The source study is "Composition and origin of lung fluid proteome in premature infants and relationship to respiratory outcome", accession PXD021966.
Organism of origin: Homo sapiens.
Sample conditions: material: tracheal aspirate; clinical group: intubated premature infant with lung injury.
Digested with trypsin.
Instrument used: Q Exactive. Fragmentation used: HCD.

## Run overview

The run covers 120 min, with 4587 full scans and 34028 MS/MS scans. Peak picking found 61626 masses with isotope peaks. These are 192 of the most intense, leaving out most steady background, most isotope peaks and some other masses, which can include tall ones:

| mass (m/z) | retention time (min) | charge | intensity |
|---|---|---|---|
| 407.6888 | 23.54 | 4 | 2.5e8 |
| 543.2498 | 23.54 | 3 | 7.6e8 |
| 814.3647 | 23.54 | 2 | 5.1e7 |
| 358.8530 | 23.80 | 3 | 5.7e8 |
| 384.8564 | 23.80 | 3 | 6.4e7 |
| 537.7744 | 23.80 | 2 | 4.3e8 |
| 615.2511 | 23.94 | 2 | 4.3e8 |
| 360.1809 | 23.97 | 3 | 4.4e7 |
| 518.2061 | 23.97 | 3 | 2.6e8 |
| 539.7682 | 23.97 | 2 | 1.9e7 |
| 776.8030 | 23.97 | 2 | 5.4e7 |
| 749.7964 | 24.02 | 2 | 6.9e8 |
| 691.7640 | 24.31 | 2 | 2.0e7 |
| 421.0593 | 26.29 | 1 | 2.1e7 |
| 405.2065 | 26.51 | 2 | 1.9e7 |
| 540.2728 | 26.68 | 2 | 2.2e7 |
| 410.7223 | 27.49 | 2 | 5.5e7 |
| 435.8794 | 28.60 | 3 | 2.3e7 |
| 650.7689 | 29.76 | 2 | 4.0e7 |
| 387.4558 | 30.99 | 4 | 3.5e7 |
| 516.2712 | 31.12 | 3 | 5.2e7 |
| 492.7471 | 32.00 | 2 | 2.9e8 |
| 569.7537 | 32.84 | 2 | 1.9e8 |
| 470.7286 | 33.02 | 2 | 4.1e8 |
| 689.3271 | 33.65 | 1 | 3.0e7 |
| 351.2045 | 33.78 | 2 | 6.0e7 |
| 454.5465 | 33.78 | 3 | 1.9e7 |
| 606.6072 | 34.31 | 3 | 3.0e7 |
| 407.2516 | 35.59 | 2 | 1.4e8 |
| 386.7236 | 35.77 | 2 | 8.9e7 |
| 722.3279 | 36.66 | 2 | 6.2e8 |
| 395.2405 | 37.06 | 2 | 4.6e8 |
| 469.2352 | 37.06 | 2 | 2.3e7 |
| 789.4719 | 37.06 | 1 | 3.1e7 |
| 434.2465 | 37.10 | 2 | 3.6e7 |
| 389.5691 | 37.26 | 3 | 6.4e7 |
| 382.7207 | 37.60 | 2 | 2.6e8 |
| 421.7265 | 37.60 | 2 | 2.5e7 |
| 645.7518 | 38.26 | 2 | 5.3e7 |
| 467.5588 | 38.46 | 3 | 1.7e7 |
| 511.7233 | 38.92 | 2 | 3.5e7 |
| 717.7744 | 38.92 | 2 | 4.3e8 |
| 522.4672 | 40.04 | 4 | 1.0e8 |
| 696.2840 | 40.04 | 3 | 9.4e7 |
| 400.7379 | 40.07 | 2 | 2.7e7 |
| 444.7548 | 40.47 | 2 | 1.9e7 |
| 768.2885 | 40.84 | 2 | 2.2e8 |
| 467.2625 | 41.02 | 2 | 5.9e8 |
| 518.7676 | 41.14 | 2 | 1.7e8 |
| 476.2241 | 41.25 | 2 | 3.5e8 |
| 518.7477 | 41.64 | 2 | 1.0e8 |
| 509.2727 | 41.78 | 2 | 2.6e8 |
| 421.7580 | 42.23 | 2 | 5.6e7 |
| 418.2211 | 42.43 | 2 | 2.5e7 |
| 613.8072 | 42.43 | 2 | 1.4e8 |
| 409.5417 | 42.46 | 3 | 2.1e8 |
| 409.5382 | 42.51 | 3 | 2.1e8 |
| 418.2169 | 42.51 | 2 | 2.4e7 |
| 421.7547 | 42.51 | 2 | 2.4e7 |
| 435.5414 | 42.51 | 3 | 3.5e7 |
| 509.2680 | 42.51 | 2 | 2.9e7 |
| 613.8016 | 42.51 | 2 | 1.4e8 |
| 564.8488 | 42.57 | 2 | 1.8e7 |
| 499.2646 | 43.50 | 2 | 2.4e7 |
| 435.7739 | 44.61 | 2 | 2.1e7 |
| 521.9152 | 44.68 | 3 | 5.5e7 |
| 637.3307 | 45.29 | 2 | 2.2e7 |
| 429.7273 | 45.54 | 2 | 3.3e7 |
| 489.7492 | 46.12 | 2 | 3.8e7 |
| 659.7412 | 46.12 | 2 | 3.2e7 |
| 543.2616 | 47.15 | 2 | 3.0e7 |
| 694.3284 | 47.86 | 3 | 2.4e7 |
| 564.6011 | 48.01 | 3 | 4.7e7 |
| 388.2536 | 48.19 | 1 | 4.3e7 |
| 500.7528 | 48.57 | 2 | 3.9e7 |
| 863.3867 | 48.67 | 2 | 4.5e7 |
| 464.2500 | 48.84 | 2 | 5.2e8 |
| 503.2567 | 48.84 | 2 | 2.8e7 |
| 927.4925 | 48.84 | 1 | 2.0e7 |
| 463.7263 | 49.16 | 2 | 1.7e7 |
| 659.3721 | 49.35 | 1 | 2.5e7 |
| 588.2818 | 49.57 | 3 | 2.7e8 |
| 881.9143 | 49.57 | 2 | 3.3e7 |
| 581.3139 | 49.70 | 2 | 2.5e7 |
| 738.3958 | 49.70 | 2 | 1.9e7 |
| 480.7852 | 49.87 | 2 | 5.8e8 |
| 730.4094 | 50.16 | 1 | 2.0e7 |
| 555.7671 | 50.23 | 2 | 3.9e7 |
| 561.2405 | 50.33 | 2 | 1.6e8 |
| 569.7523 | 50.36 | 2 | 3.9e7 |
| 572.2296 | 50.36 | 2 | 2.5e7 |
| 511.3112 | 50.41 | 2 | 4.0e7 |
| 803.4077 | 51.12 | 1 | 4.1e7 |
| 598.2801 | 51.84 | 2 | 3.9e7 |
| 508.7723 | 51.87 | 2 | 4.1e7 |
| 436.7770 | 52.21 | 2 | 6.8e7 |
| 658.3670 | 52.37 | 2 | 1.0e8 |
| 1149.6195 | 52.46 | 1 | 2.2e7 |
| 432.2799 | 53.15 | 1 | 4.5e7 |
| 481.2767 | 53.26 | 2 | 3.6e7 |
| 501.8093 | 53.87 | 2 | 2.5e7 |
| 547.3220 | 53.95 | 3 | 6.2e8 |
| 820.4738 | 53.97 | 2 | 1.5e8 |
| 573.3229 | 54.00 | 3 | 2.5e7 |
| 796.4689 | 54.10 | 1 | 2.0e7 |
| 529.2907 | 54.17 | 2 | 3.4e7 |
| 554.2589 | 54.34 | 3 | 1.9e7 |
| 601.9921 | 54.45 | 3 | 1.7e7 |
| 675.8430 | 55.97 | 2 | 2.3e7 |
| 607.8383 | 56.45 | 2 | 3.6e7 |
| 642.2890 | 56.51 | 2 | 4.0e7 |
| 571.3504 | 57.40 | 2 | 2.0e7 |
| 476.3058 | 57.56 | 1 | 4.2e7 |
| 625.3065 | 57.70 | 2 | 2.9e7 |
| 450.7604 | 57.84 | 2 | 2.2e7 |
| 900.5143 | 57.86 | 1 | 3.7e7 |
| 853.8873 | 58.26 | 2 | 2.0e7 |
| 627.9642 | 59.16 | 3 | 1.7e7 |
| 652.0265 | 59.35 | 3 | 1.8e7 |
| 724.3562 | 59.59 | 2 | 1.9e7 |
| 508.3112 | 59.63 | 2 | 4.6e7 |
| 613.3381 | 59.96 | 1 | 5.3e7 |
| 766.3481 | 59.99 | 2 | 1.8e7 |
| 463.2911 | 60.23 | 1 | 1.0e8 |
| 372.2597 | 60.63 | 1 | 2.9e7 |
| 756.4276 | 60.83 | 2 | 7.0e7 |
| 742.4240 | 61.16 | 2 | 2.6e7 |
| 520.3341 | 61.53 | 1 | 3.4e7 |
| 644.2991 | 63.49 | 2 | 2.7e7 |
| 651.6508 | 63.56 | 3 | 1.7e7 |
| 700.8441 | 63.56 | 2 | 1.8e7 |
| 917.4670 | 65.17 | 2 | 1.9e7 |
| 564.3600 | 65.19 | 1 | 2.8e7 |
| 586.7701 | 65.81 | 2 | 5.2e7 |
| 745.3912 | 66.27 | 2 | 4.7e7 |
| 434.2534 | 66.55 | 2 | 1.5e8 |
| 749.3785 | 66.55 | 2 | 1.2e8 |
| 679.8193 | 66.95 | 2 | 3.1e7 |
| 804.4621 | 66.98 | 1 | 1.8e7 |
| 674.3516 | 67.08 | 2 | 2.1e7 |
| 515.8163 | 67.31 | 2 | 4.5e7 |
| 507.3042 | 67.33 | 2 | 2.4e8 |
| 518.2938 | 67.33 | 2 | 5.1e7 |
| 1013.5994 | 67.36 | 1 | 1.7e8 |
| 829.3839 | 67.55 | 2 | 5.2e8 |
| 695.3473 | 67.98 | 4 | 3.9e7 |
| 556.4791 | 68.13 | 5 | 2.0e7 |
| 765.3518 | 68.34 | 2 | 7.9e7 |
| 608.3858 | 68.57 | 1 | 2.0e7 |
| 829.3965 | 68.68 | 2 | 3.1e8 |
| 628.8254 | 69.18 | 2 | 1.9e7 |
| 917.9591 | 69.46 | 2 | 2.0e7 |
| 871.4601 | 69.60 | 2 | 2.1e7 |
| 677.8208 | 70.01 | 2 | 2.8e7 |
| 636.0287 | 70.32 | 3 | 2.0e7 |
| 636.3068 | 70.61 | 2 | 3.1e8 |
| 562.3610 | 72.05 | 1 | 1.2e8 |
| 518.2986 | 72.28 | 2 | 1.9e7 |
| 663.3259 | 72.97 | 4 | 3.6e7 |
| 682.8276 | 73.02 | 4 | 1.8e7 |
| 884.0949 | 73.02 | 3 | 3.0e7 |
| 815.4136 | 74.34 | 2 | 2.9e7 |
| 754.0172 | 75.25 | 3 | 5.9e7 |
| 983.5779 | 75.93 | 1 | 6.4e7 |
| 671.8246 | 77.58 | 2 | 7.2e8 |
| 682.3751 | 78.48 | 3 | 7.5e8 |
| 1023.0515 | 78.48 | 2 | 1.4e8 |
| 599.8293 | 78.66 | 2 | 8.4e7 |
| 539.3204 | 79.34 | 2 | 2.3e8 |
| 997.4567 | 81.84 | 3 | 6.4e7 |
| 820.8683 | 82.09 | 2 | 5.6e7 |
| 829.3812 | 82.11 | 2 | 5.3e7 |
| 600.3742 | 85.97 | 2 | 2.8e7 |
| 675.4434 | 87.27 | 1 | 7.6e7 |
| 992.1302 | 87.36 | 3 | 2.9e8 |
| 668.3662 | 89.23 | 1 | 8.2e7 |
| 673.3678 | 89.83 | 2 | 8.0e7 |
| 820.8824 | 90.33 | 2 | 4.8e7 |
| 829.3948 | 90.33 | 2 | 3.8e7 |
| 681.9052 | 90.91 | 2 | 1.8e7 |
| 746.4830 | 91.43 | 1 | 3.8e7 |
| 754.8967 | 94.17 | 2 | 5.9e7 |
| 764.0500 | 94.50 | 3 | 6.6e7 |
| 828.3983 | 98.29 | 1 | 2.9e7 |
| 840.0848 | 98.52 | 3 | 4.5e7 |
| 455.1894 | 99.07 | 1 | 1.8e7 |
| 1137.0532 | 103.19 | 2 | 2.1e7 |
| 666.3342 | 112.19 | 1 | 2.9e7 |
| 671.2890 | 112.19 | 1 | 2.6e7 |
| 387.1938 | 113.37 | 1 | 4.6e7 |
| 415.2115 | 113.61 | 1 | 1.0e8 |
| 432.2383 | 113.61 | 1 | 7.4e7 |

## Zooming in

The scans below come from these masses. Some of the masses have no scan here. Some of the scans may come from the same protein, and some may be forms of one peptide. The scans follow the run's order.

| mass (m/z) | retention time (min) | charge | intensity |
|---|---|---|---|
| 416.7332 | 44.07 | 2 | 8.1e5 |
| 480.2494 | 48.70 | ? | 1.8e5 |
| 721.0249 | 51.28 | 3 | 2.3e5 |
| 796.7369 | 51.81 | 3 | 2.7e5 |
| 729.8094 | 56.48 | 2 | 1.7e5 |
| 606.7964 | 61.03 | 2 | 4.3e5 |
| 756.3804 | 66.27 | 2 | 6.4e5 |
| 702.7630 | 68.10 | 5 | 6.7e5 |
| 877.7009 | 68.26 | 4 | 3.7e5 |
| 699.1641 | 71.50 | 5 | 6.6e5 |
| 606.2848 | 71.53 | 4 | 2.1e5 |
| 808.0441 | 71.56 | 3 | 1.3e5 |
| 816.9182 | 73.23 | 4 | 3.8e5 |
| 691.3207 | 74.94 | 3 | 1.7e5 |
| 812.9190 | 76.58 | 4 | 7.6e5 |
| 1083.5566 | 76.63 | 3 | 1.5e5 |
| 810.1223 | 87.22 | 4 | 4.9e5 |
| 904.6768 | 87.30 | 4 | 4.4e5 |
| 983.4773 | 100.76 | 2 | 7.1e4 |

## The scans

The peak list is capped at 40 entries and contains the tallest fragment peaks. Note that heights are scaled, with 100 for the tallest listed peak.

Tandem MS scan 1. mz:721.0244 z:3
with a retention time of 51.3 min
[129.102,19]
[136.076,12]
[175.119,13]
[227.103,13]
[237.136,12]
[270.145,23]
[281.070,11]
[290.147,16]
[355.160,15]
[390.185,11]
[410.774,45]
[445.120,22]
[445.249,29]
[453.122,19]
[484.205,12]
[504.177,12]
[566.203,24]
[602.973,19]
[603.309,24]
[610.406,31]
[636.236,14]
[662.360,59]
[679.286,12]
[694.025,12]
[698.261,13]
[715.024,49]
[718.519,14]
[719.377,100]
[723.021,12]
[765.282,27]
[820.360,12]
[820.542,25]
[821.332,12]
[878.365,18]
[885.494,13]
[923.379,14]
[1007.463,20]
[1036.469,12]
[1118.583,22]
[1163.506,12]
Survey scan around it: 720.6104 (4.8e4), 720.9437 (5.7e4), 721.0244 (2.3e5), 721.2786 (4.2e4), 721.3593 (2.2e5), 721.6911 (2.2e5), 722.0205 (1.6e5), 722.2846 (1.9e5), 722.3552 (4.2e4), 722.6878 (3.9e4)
Fragment assignments:
ion	m/z
y1+ +R	175.119
y5+	610.406
y7+ +PL	820.542
y7++	410.774
y12++	662.360
y16+++	602.973
b3+ +QPE	355.160
b7-NH3+	821.332
precursor-H2O+++	715.024
EPEQ internal	484.205
PGM(+15.99)SD internal	504.177
y16+++ isotope	603.309
Best hit: QPEPEQEPGM(+15.99)SDPLPKPLR (fairly high, 90%)
From: Pulmonary surfactant-associated protein B (SFTPB, P07988)

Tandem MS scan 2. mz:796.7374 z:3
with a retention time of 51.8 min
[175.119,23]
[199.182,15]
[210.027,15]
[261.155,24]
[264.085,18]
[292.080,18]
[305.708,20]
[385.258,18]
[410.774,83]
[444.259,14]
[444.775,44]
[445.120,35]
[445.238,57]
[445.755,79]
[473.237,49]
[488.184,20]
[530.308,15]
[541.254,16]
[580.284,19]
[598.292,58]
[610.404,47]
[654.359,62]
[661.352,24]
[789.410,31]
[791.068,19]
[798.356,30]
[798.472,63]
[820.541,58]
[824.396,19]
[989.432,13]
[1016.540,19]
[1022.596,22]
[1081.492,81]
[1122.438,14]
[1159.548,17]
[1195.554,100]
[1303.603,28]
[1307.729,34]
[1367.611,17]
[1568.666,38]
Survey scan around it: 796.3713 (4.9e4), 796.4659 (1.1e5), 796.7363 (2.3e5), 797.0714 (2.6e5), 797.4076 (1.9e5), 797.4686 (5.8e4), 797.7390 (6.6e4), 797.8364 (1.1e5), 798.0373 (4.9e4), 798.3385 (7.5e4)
Against scan 1, this peptide measures about 227.14 Da heavier. The peaks in common include that scan's y1+, y5+, y7+ and y7++.
Fragment assignments:
ion	m/z
y1+ +R	175.119
y3+ +PL	385.258
y5+ +PK	610.404
y5++	305.708
y7+ +PL	820.541
y7++	410.774
y9+ +SD	1022.596
y12+ +PGM	1307.729
y12++	654.359
b5+	598.292
b7+ +PE	824.396
b9+ +QE	1081.492
b9++	541.254
b14+	1568.666
b5-H2O+	580.284
precursor-NH3+++	791.068
PGMSD internal	488.184
Best hit: SRQPEPEQEPGMSDPLPKPLR (fairly high, 90%)
From: Pulmonary surfactant-associated protein B (SFTPB, P07988)

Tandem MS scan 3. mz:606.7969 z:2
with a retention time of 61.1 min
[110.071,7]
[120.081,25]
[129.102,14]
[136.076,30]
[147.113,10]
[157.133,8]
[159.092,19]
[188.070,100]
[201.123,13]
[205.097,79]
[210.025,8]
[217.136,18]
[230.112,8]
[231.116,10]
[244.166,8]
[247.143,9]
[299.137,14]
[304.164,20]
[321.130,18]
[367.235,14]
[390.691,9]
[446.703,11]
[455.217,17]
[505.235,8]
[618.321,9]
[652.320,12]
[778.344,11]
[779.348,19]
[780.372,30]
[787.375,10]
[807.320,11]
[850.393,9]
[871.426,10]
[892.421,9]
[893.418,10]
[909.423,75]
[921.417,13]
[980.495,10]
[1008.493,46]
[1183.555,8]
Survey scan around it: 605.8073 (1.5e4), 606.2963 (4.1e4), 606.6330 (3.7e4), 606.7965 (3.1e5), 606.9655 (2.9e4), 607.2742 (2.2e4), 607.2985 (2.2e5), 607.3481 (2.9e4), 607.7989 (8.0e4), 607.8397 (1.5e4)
Fragment assignments:
ion	m/z
y1+ +W	205.097
y2+ +V	304.164
b6+	652.320
b7+ +Q	780.372
b7++	390.691
b8+ +E	909.423
b8++	455.217
b9+ +V	1008.493
b8-NH3++	446.703
a2+	157.133
a9+	980.495
imm H	110.071
imm W	159.092
Best hit: ALGHC(+57.02)LQEVW (medium, 70%)
From: Pulmonary surfactant-associated protein B (SFTPB, P07988), if the peptide is right

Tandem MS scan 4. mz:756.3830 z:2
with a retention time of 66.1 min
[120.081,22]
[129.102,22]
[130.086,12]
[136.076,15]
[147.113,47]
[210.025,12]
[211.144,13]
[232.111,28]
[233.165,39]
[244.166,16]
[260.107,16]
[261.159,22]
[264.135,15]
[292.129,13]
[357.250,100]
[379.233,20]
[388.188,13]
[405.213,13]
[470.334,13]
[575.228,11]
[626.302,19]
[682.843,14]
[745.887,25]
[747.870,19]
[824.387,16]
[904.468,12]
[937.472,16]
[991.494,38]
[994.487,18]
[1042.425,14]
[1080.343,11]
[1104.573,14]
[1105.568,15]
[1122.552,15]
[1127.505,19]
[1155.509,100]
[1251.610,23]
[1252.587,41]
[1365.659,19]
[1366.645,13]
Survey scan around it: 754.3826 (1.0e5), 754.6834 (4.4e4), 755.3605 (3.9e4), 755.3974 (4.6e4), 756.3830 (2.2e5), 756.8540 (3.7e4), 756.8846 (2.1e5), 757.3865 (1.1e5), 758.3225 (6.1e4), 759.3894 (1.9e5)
Fragment assignments:
ion	m/z
y1+ +K	147.113
y3+ +PL	357.250
y4+ +L	470.334
y8+	994.487
y9+ +Q	1122.552
y10+ +E	1251.610
y10++	626.302
y11++ +L	682.843
b2+ +FL	261.159
b8+	1042.425
b9+ +L	1155.509
b11+ +PL	1365.659
y1-H2O+	129.102
y1-NH3+	130.086
a2+	233.165
precursor-NH3++	747.870
LP internal	211.144
imm F	120.081
Best hit: FLEQEC(+57.02)NVLPLK, carrying a sodium ion in place of a proton (+21.982 Da) at an undetermined site (fairly high, 90%)
From: Pulmonary surfactant-associated protein B (SFTPB, P07988)

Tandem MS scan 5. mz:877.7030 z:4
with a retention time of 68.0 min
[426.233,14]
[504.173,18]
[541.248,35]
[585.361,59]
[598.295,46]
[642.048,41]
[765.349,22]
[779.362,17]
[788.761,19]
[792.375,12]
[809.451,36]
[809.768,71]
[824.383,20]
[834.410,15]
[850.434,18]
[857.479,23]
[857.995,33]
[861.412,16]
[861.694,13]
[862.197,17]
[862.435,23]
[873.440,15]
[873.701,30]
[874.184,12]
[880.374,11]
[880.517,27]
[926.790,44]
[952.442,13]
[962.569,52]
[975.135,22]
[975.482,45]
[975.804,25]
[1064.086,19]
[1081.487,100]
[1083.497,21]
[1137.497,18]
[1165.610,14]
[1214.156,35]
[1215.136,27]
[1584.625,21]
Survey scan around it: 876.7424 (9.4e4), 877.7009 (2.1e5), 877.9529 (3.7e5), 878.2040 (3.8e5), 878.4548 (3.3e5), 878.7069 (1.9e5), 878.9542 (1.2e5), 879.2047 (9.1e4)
Compared with scan 2, this peptide measures about 1119.59 Da heavier. Recurring here: that scan's b5+, b7+, b9+ and b9++. Shifted by that mass, divided by the ion's charge: that scan's y12++ to 1214.156 (y22++ here).
Fragment assignments:
ion	m/z
y5+	585.361
y17++	962.569
y17+++	642.048
y21++	1165.610
y22++ +P	1214.156
y22+++	809.768
b5+	598.295
b7+ +PE	824.383
b8+ +Q	952.442
b9+ +E	1081.487
b9++	541.248
b22+++	834.410
b26+++	975.135
precursor-CH4SO++++	861.694
precursor-NH3++++	873.440
PGM(+15.99)SD internal	504.173
Best hit: SRQPEPEQEPGM(+15.99)SDPLPKPLRDPLPDPLLDK (fairly high, 90%)
From: Pulmonary surfactant-associated protein B (SFTPB, P07988)

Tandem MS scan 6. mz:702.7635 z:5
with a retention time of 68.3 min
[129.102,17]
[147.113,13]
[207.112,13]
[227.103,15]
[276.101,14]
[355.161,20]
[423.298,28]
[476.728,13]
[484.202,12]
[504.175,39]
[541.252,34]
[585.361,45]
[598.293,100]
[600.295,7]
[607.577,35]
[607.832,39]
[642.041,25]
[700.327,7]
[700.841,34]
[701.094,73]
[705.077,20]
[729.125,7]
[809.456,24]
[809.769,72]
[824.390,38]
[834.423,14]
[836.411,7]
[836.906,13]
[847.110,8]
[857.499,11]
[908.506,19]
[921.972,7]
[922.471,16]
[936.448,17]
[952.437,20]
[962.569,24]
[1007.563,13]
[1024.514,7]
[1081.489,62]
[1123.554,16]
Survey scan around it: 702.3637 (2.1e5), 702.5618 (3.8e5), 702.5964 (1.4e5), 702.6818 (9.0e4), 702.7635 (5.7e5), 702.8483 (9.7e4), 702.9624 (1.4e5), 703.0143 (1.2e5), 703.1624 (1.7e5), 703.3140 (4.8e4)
Fragment assignments:
ion	m/z
y1+ +K	147.113
y5+	585.361
y9+	1007.563
y15++	857.499
y17++ +PL	962.569
y17+++	642.041
y22+++	809.769
b5+	598.293
b7+ +PE	824.390
b8+ +Q	952.437
b8++	476.728
b9+ +E	1081.489
b9++	541.252
y1-H2O+	129.102
PE internal	227.103
QPE internal	355.161
EPEQ internal	484.202
PGM(+15.99)SD internal	504.175
Best hit: SRQPEPEQEPGM(+15.99)SDPLPKPLRDPLPDPLLDK at M+2 (low, 45%); alternatively SRQPEPEQEP(+15.99)GMSDPLPKPLRDPLPDPLLDK at M+2 (low, 45%)
The doubt is over which residue is modified.
From: Pulmonary surfactant-associated protein B (SFTPB, P07988)

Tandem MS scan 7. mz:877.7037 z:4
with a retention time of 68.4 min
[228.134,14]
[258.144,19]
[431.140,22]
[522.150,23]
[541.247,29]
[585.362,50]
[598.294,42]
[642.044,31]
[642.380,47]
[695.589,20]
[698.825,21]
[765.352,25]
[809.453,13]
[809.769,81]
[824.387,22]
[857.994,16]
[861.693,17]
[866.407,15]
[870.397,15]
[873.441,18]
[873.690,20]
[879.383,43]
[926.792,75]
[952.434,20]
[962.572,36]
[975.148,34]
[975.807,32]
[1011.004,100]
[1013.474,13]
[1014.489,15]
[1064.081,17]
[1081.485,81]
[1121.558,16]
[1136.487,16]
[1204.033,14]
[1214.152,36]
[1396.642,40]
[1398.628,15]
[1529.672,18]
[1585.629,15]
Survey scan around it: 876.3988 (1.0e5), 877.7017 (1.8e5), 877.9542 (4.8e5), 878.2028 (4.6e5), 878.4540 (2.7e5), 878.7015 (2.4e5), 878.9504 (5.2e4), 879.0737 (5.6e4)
Same precursor as scan 5 and at about the same time. The peaks in common include scan 5's b9+, b9++, b26+++, y5+, y17++, y17+++, y22++ and y22+++.
Fragment assignments:
ion	m/z
y5+	585.362
y17++	962.572
y17+++	642.044
y22++	1214.152
y22+++	809.769
b5+	598.294
b7+ +PE	824.387
b8+ +Q	952.434
b9+ +E	1081.485
b9++	541.247
b26+++	975.148
precursor-NH3++++	873.441
y17+++ isotope	642.380
precursor-NH3++++ isotope	873.690
Best hit: SRQPEPEQEPGM(+15.99)SDPLPKPLRDPLPDPLLDK (low, 60%)
From: Pulmonary surfactant-associated protein B (SFTPB, P07988), if the peptide is right

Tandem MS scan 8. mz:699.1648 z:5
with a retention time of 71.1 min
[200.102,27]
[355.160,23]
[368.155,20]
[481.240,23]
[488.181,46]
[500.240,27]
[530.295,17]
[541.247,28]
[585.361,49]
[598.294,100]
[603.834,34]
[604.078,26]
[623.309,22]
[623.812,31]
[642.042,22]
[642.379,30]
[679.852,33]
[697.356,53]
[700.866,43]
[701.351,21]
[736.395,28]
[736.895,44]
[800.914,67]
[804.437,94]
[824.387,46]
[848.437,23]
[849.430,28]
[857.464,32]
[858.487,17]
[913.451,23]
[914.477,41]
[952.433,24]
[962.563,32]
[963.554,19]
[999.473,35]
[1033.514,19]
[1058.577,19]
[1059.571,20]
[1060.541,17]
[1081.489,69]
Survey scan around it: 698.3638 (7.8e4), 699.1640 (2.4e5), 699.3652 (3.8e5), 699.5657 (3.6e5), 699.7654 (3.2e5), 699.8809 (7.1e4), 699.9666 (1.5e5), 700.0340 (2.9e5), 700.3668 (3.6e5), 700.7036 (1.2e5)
Compared with scan 5, the neutral mass is about 16.00 Da lighter. The peaks in common include scan 5's b5+, b7+, b8+, b9+, b9++, y5+, y17++ and y17+++. Moved by the same mass, divided by the ion's charge: scan 5's y22+++ to 804.437.
Fragment assignments:
ion	m/z
y5+	585.361
y17++	962.563
y17+++	642.042
y22+++	804.437
b5+	598.294
b7+ +PE	824.387
b8+ +Q	952.433
b9+ +E	1081.489
b9++	541.247
QPE internal	355.160
PGMSD internal	488.181
y17+++ isotope	642.379
Best hit: SRQPEPEQEPGMSDPLPKPLRDPLPDPLLDK (low, 60%)
From: Pulmonary surfactant-associated protein B (SFTPB, P07988), if the peptide is right

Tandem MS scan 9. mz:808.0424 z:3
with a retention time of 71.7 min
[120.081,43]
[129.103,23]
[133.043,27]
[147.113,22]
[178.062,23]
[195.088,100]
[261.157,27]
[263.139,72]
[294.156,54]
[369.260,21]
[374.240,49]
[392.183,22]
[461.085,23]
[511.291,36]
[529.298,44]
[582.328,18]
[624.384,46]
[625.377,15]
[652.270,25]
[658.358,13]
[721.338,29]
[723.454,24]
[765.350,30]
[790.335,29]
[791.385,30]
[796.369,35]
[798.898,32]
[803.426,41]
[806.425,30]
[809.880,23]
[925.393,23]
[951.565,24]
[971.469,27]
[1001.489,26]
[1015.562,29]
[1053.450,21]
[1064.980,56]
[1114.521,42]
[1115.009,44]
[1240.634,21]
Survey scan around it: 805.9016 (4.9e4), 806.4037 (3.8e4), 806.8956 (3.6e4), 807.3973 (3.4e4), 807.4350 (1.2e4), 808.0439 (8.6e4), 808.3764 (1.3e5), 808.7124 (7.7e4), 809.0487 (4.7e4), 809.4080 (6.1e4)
Fragment assignments:
ion	m/z
y1+ +K	147.113
y2+ +N	261.157
y3+ +L	374.240
y5+ +HI	624.384
y6+ +V	723.454
y8+ +DI	951.565
y10+ +C(+57.02)E	1240.634
y18++	1064.980
y19++ +V	1114.521
b2+ +GH	195.088
b3+ +V	294.156
b7+	652.270
b8+ +L	765.350
b9+ +C(+57.02)	925.393
b10+ +Q	1053.450
y1-H2O+	129.103
imm C(cam)	133.043
Best hit: GHVGADDLC(+57.02)QEC(+57.02)EDIVHILNK (high, 99%)
From: Pulmonary surfactant-associated protein B (SFTPB, P07988)

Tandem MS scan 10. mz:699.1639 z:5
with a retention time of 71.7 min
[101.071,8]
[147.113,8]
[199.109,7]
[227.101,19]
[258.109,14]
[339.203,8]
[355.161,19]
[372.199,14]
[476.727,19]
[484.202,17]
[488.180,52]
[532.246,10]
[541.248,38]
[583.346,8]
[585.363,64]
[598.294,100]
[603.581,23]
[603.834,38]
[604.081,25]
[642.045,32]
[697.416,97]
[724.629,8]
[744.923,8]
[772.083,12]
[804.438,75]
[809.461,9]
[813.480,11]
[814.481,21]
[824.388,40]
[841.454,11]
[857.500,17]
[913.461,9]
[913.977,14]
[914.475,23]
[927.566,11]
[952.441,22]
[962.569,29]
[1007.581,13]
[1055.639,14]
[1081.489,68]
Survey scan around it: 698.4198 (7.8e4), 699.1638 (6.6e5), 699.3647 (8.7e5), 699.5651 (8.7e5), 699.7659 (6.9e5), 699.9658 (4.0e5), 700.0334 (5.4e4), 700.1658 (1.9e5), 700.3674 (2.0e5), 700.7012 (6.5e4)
Against scan 5, the neutral mass is about 16.00 Da lighter. Shared peaks include that scan's b5+, b7+, b8+, b9+, b9++, y5+, y17++ and y17+++. Shifted by that mass, divided by the ion's charge: that scan's y22+++ to 804.438.
Fragment assignments:
ion	m/z
y1+ +K	147.113
y5+	585.363
y9+	1007.581
y13++	744.923
y15++ +PK	857.500
y17++ +PL	962.569
y17+++	642.045
y21+++	772.083
y22+++ +P	804.438
b3+ +SRQ	372.199
b5+ +PE	598.294
b7+ +PE	824.388
b8+ +Q	952.441
b8++	476.727
b9+ +E	1081.489
b9++	541.248
b9-H2O++	532.246
PE-CO internal	199.109
PE internal	227.101
EQ internal	258.109
QPE internal	355.161
EPEQ internal	484.202
PGMSD internal	488.180
imm Q	101.071
Best hit: SRQPEPEQEPGMSDPLPKPLRDPLPDPLLDK (fairly high, 90%)
From: Pulmonary surfactant-associated protein B (SFTPB, P07988)

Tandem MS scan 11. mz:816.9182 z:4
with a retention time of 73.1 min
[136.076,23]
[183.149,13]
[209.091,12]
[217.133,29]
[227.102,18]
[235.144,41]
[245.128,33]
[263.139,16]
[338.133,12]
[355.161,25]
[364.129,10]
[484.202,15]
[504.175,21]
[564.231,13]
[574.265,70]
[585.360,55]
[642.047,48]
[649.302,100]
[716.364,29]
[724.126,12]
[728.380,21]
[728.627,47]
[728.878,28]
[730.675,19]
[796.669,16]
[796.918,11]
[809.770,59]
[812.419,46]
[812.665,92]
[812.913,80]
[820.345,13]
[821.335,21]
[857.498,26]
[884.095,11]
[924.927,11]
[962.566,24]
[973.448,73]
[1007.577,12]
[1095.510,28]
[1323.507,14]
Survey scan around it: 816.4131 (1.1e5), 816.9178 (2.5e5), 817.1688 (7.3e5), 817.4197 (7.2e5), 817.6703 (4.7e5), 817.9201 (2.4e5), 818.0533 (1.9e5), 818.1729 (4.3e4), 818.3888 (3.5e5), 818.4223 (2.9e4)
Compared with scan 5, this peptide measures about 243.14 Da lighter. The peaks in common include scan 5's y5+, y17++, y17+++ and y22+++. Moved by the same mass: scan 5's b5+ to 355.161 (b3+ here).
Fragment assignments:
ion	m/z
y5+	585.360
y9+	1007.577
y15++	857.498
y17++ +PL	962.566
y17+++	642.047
y22+++	809.770
y26++++	728.380
b3+ +QPE	355.161
b2-NH3+	209.091
b3-NH3+	338.133
b5-NH3+	564.231
b7-H2O+	820.345
b7-NH3+	821.335
b12-H2O+	1323.507
precursor-H2O++++	812.419
precursor-NH3++++	812.665
EPEQ internal	484.202
PGM(+15.99)SD internal	504.175
y26++++ isotope	728.627
y26++++ 2nd isotope	728.878
precursor-NH3++++ isotope	812.913
Best hit: QPEPEQEPGM(+15.99)SDPLPKPLRDPLPDPLLDK (low, 60%)
From: Pulmonary surfactant-associated protein B (SFTPB, P07988), if the peptide is right

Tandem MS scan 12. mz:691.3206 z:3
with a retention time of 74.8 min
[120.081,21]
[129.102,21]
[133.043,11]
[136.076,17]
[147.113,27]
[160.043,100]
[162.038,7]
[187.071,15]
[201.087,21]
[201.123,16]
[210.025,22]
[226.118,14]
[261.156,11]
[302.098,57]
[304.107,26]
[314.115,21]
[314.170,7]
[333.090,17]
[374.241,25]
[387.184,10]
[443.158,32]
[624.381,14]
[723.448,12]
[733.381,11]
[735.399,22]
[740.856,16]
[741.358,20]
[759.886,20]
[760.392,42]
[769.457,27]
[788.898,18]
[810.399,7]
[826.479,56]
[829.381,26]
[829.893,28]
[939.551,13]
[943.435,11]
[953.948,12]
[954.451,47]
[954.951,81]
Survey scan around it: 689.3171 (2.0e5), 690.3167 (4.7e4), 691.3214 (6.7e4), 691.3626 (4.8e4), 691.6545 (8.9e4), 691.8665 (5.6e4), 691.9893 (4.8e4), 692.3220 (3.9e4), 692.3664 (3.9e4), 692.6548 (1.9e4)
Relative to scan 9, this peptide measures about 350.17 Da lighter. Shared peaks include scan 9's y1+, y2+, y3+, y5+ and y6+. Shifted by that mass: that scan's b7+ to 302.098 (b3+ here).
Fragment assignments:
ion	m/z
y1+ +K	147.113
y2+ +N	261.156
y3+ +L	374.241
y5+ +HI	624.381
y6+ +V	723.448
y13++	829.381
y15++ +DL	943.435
b2+ +AD	187.071
b3+ +D	302.098
y1-H2O+	129.102
y12-NH3++	740.856
imm C(cam)	133.043
y12-NH3++ isotope	741.358
Best hit: ADDLC(+57.02)QEC(+57.02)EDIVHILNK (high, 99%)
From: Pulmonary surfactant-associated protein B (SFTPB, P07988)

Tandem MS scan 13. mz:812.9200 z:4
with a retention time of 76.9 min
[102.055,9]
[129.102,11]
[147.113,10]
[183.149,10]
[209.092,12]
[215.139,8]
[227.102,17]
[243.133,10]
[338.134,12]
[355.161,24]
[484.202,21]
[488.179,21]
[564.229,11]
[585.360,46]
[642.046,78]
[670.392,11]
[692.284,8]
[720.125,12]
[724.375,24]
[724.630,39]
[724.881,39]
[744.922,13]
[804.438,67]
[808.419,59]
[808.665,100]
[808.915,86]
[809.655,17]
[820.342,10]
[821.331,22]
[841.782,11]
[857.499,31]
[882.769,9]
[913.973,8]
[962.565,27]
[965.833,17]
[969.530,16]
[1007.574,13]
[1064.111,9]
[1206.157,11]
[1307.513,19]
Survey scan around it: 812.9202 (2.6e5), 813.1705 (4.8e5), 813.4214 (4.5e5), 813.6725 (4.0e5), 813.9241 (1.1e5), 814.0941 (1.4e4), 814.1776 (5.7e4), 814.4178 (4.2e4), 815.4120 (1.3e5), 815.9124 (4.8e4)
Relative to scan 10, the neutral mass is about 243.13 Da lighter. The peaks in common include scan 10's y1+, y5+, y9+, y13++, y15++, y17++, y17+++ and y22+++. Shifted by that mass: that scan's b5+ to 355.161 (b3+ here).
Fragment assignments:
ion	m/z
y1+ +K	147.113
y5+	585.360
y9+	1007.574
y13++	744.922
y15++ +PK	857.499
y17++ +PL	962.565
y17+++	642.046
y22++	1206.157
y22+++	804.438
y26++++	724.375
b3+ +QPE	355.161
y1-H2O+	129.102
b2-NH3+	209.092
b3-NH3+	338.134
b5-NH3+	564.229
b6-NH3+	692.284
b7-H2O+	820.342
b7-NH3+	821.331
b12-H2O+	1307.513
precursor-H2O++++	808.419
precursor-NH3++++	808.665
PE internal	227.102
EPEQ internal	484.202
PGMSD internal	488.179
imm E	102.055
y26++++ isotope	724.630
y26++++ 2nd isotope	724.881
precursor-NH3++++ isotope	808.915
Best hit: QPEPEQEPGMSDPLPKPLRDPLPDPLLDK (fairly high, 90%)
From: Pulmonary surfactant-associated protein B (SFTPB, P07988)

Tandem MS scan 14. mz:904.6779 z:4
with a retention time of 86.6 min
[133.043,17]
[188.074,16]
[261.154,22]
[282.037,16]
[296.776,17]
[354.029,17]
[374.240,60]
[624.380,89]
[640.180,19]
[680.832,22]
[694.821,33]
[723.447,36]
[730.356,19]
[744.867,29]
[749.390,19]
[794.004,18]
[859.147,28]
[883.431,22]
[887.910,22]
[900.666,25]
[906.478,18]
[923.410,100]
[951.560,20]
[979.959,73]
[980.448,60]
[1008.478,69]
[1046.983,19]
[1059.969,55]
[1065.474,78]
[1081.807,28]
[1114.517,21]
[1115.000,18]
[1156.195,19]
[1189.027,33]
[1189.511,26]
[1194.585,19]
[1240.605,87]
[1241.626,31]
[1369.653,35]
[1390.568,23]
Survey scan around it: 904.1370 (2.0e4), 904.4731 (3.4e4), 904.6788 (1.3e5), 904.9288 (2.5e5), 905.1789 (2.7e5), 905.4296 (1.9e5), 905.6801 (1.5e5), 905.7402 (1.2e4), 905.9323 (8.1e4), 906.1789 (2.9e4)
Relative to scan 9, this peptide measures about 1193.58 Da heavier. Shared peaks include scan 9's y2+, y3+, y5+, y6+, y8+ and y19++.
Fragment assignments:
ion	m/z
y2+ +NK	261.154
y3+ +L	374.240
y5+ +HI	624.380
y6+ +V	723.447
y8+ +DI	951.560
y10+ +C(+57.02)E	1240.605
y11+ +E	1369.653
y19++	1114.517
b9+	1008.478
b10+ +W	1194.585
b12++ +GH	694.821
b17++	923.410
b18++ +L	979.959
b19++ +C(+57.02)	1059.969
b24++	1390.568
b20-H2O++	1115.000
imm C(cam)	133.043
Best hit: ALGHC(+57.02)LQEVWGHVGADDLC(+57.02)QEC(+57.02)EDIVHILNK (fairly high, 90%)
From: Pulmonary surfactant-associated protein B (SFTPB, P07988)

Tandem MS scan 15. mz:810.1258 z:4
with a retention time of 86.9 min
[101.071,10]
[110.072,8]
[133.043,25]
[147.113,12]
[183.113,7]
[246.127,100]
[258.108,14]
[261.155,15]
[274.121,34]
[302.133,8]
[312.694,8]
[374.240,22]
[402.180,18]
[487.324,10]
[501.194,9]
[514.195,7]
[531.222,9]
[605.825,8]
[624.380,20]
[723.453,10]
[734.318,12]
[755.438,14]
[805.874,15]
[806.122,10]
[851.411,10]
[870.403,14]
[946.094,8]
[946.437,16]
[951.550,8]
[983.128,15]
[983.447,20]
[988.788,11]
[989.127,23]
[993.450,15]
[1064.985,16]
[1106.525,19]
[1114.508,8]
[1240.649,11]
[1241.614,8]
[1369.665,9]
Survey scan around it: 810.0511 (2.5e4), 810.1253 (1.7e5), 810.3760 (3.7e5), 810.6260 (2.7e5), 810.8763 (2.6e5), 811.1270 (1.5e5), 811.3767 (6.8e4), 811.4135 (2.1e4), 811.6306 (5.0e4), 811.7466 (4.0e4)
Against scan 14, the neutral mass is about 378.21 Da lighter. Shared peaks include scan 14's y2+, y3+, y5+, y6+, y8+, y11+ and y19++. Shifted by that mass, divided by the ion's charge: that scan's b17++ to 734.318 (b13++ here).
Fragment assignments:
ion	m/z
y1+ +K	147.113
y2+ +N	261.155
y3+ +L	374.240
y4+ +I	487.324
y5+ +H	624.380
y5++	312.694
y6+ +V	723.453
y8+ +DI	951.550
y10+ +C(+57.02)E	1240.649
y11+ +E	1369.665
y18++	1064.985
y19++ +V	1114.508
y24+++	946.094
y25+++ +Q	988.788
b2+ +C(+57.02)L	274.121
b3+ +Q	402.180
b4+ +E	531.222
b13++	734.318
b4-NH3+	514.195
a1+	133.043
a2+	246.127
precursor-NH3++++	805.874
QE internal	258.108
imm Q	101.071
imm H	110.072
precursor-NH3++++ isotope	806.122
y24+++ isotope	946.437
y25+++ isotope	989.127
Best hit: C(+57.02)LQEVWGHVGADDLC(+57.02)QEC(+57.02)EDIVHILNK (high, 99%)
From: Pulmonary surfactant-associated protein B (SFTPB, P07988)

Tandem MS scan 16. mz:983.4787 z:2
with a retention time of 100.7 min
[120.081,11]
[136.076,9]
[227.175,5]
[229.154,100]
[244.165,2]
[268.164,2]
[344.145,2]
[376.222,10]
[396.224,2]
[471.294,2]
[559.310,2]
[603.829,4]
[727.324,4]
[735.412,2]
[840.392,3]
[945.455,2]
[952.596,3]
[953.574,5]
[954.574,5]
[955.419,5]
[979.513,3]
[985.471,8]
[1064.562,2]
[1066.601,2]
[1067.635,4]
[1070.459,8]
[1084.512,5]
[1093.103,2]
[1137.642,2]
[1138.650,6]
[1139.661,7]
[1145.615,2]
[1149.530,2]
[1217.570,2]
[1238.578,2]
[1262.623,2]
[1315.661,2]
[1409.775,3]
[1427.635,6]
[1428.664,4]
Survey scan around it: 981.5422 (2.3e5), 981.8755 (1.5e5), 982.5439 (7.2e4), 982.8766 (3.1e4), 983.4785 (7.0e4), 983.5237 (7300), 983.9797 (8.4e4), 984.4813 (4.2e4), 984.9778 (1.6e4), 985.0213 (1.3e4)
Fragment assignments:
ion	m/z
y2+ +PL	229.154
y3+ +F	376.222
b2+ +LL	227.175
b8+	985.471
b9+ +V	1084.512
LDD internal	344.145
imm F	120.081
imm Y	136.076
Best hit: LLMPQC(+57.02)NQVLDDYFPL (medium, 75%)
From: Pulmonary surfactant-associated protein B (SFTPB, P07988), if the peptide is right

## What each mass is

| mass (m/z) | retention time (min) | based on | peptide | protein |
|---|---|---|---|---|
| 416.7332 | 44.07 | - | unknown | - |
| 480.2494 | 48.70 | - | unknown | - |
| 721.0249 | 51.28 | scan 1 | QPEPEQEPGM(+15.99)SDPLPKPLR | SFTPB |
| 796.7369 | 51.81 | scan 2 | SRQPEPEQEPGMSDPLPKPLR | SFTPB |
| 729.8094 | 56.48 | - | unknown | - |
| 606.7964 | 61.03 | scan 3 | ALGHC(+57.02)LQEVW (uncertain) | SFTPB, if the peptide is right |
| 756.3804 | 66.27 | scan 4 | FLEQEC(+57.02)NVLPLK with a sodium ion in place of a proton (+21.982 Da) (unlocalised) | SFTPB |
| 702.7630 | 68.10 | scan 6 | SRQPEPEQEPGM(+15.99)SDPLPKPLRDPLPDPLLDK at M+2 (site uncertain) | SFTPB |
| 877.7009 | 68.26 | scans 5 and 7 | SRQPEPEQEPGM(+15.99)SDPLPKPLRDPLPDPLLDK | SFTPB |
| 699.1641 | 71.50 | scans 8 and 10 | SRQPEPEQEPGMSDPLPKPLRDPLPDPLLDK | SFTPB |
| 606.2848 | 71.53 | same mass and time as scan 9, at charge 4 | GHVGADDLC(+57.02)QEC(+57.02)EDIVHILNK | SFTPB |
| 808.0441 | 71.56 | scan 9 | GHVGADDLC(+57.02)QEC(+57.02)EDIVHILNK | SFTPB |
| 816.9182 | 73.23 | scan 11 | QPEPEQEPGM(+15.99)SDPLPKPLRDPLPDPLLDK (uncertain) | SFTPB, if the peptide is right |
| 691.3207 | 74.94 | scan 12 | ADDLC(+57.02)QEC(+57.02)EDIVHILNK | SFTPB |
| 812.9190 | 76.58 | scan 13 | QPEPEQEPGMSDPLPKPLRDPLPDPLLDK | SFTPB |
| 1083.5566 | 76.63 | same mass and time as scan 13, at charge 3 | QPEPEQEPGMSDPLPKPLRDPLPDPLLDK | SFTPB |
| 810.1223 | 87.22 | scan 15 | C(+57.02)LQEVWGHVGADDLC(+57.02)QEC(+57.02)EDIVHILNK | SFTPB |
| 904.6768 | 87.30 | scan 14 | ALGHC(+57.02)LQEVWGHVGADDLC(+57.02)QEC(+57.02)EDIVHILNK | SFTPB |
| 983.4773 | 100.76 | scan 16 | LLMPQC(+57.02)NQVLDDYFPL (uncertain) | SFTPB, if the peptide is right |

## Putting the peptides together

- Scans 1, 2, 4, 5, 6, 9, 10, 12, 13, 14 and 15: 9 peptides of Pulmonary surfactant-associated protein B (SFTPB, P07988). These scans cover residues 51-81, 95-106 and 145-175 of its 381 residues. Scans 3, 7, 8, 11 and 16 may belong here too.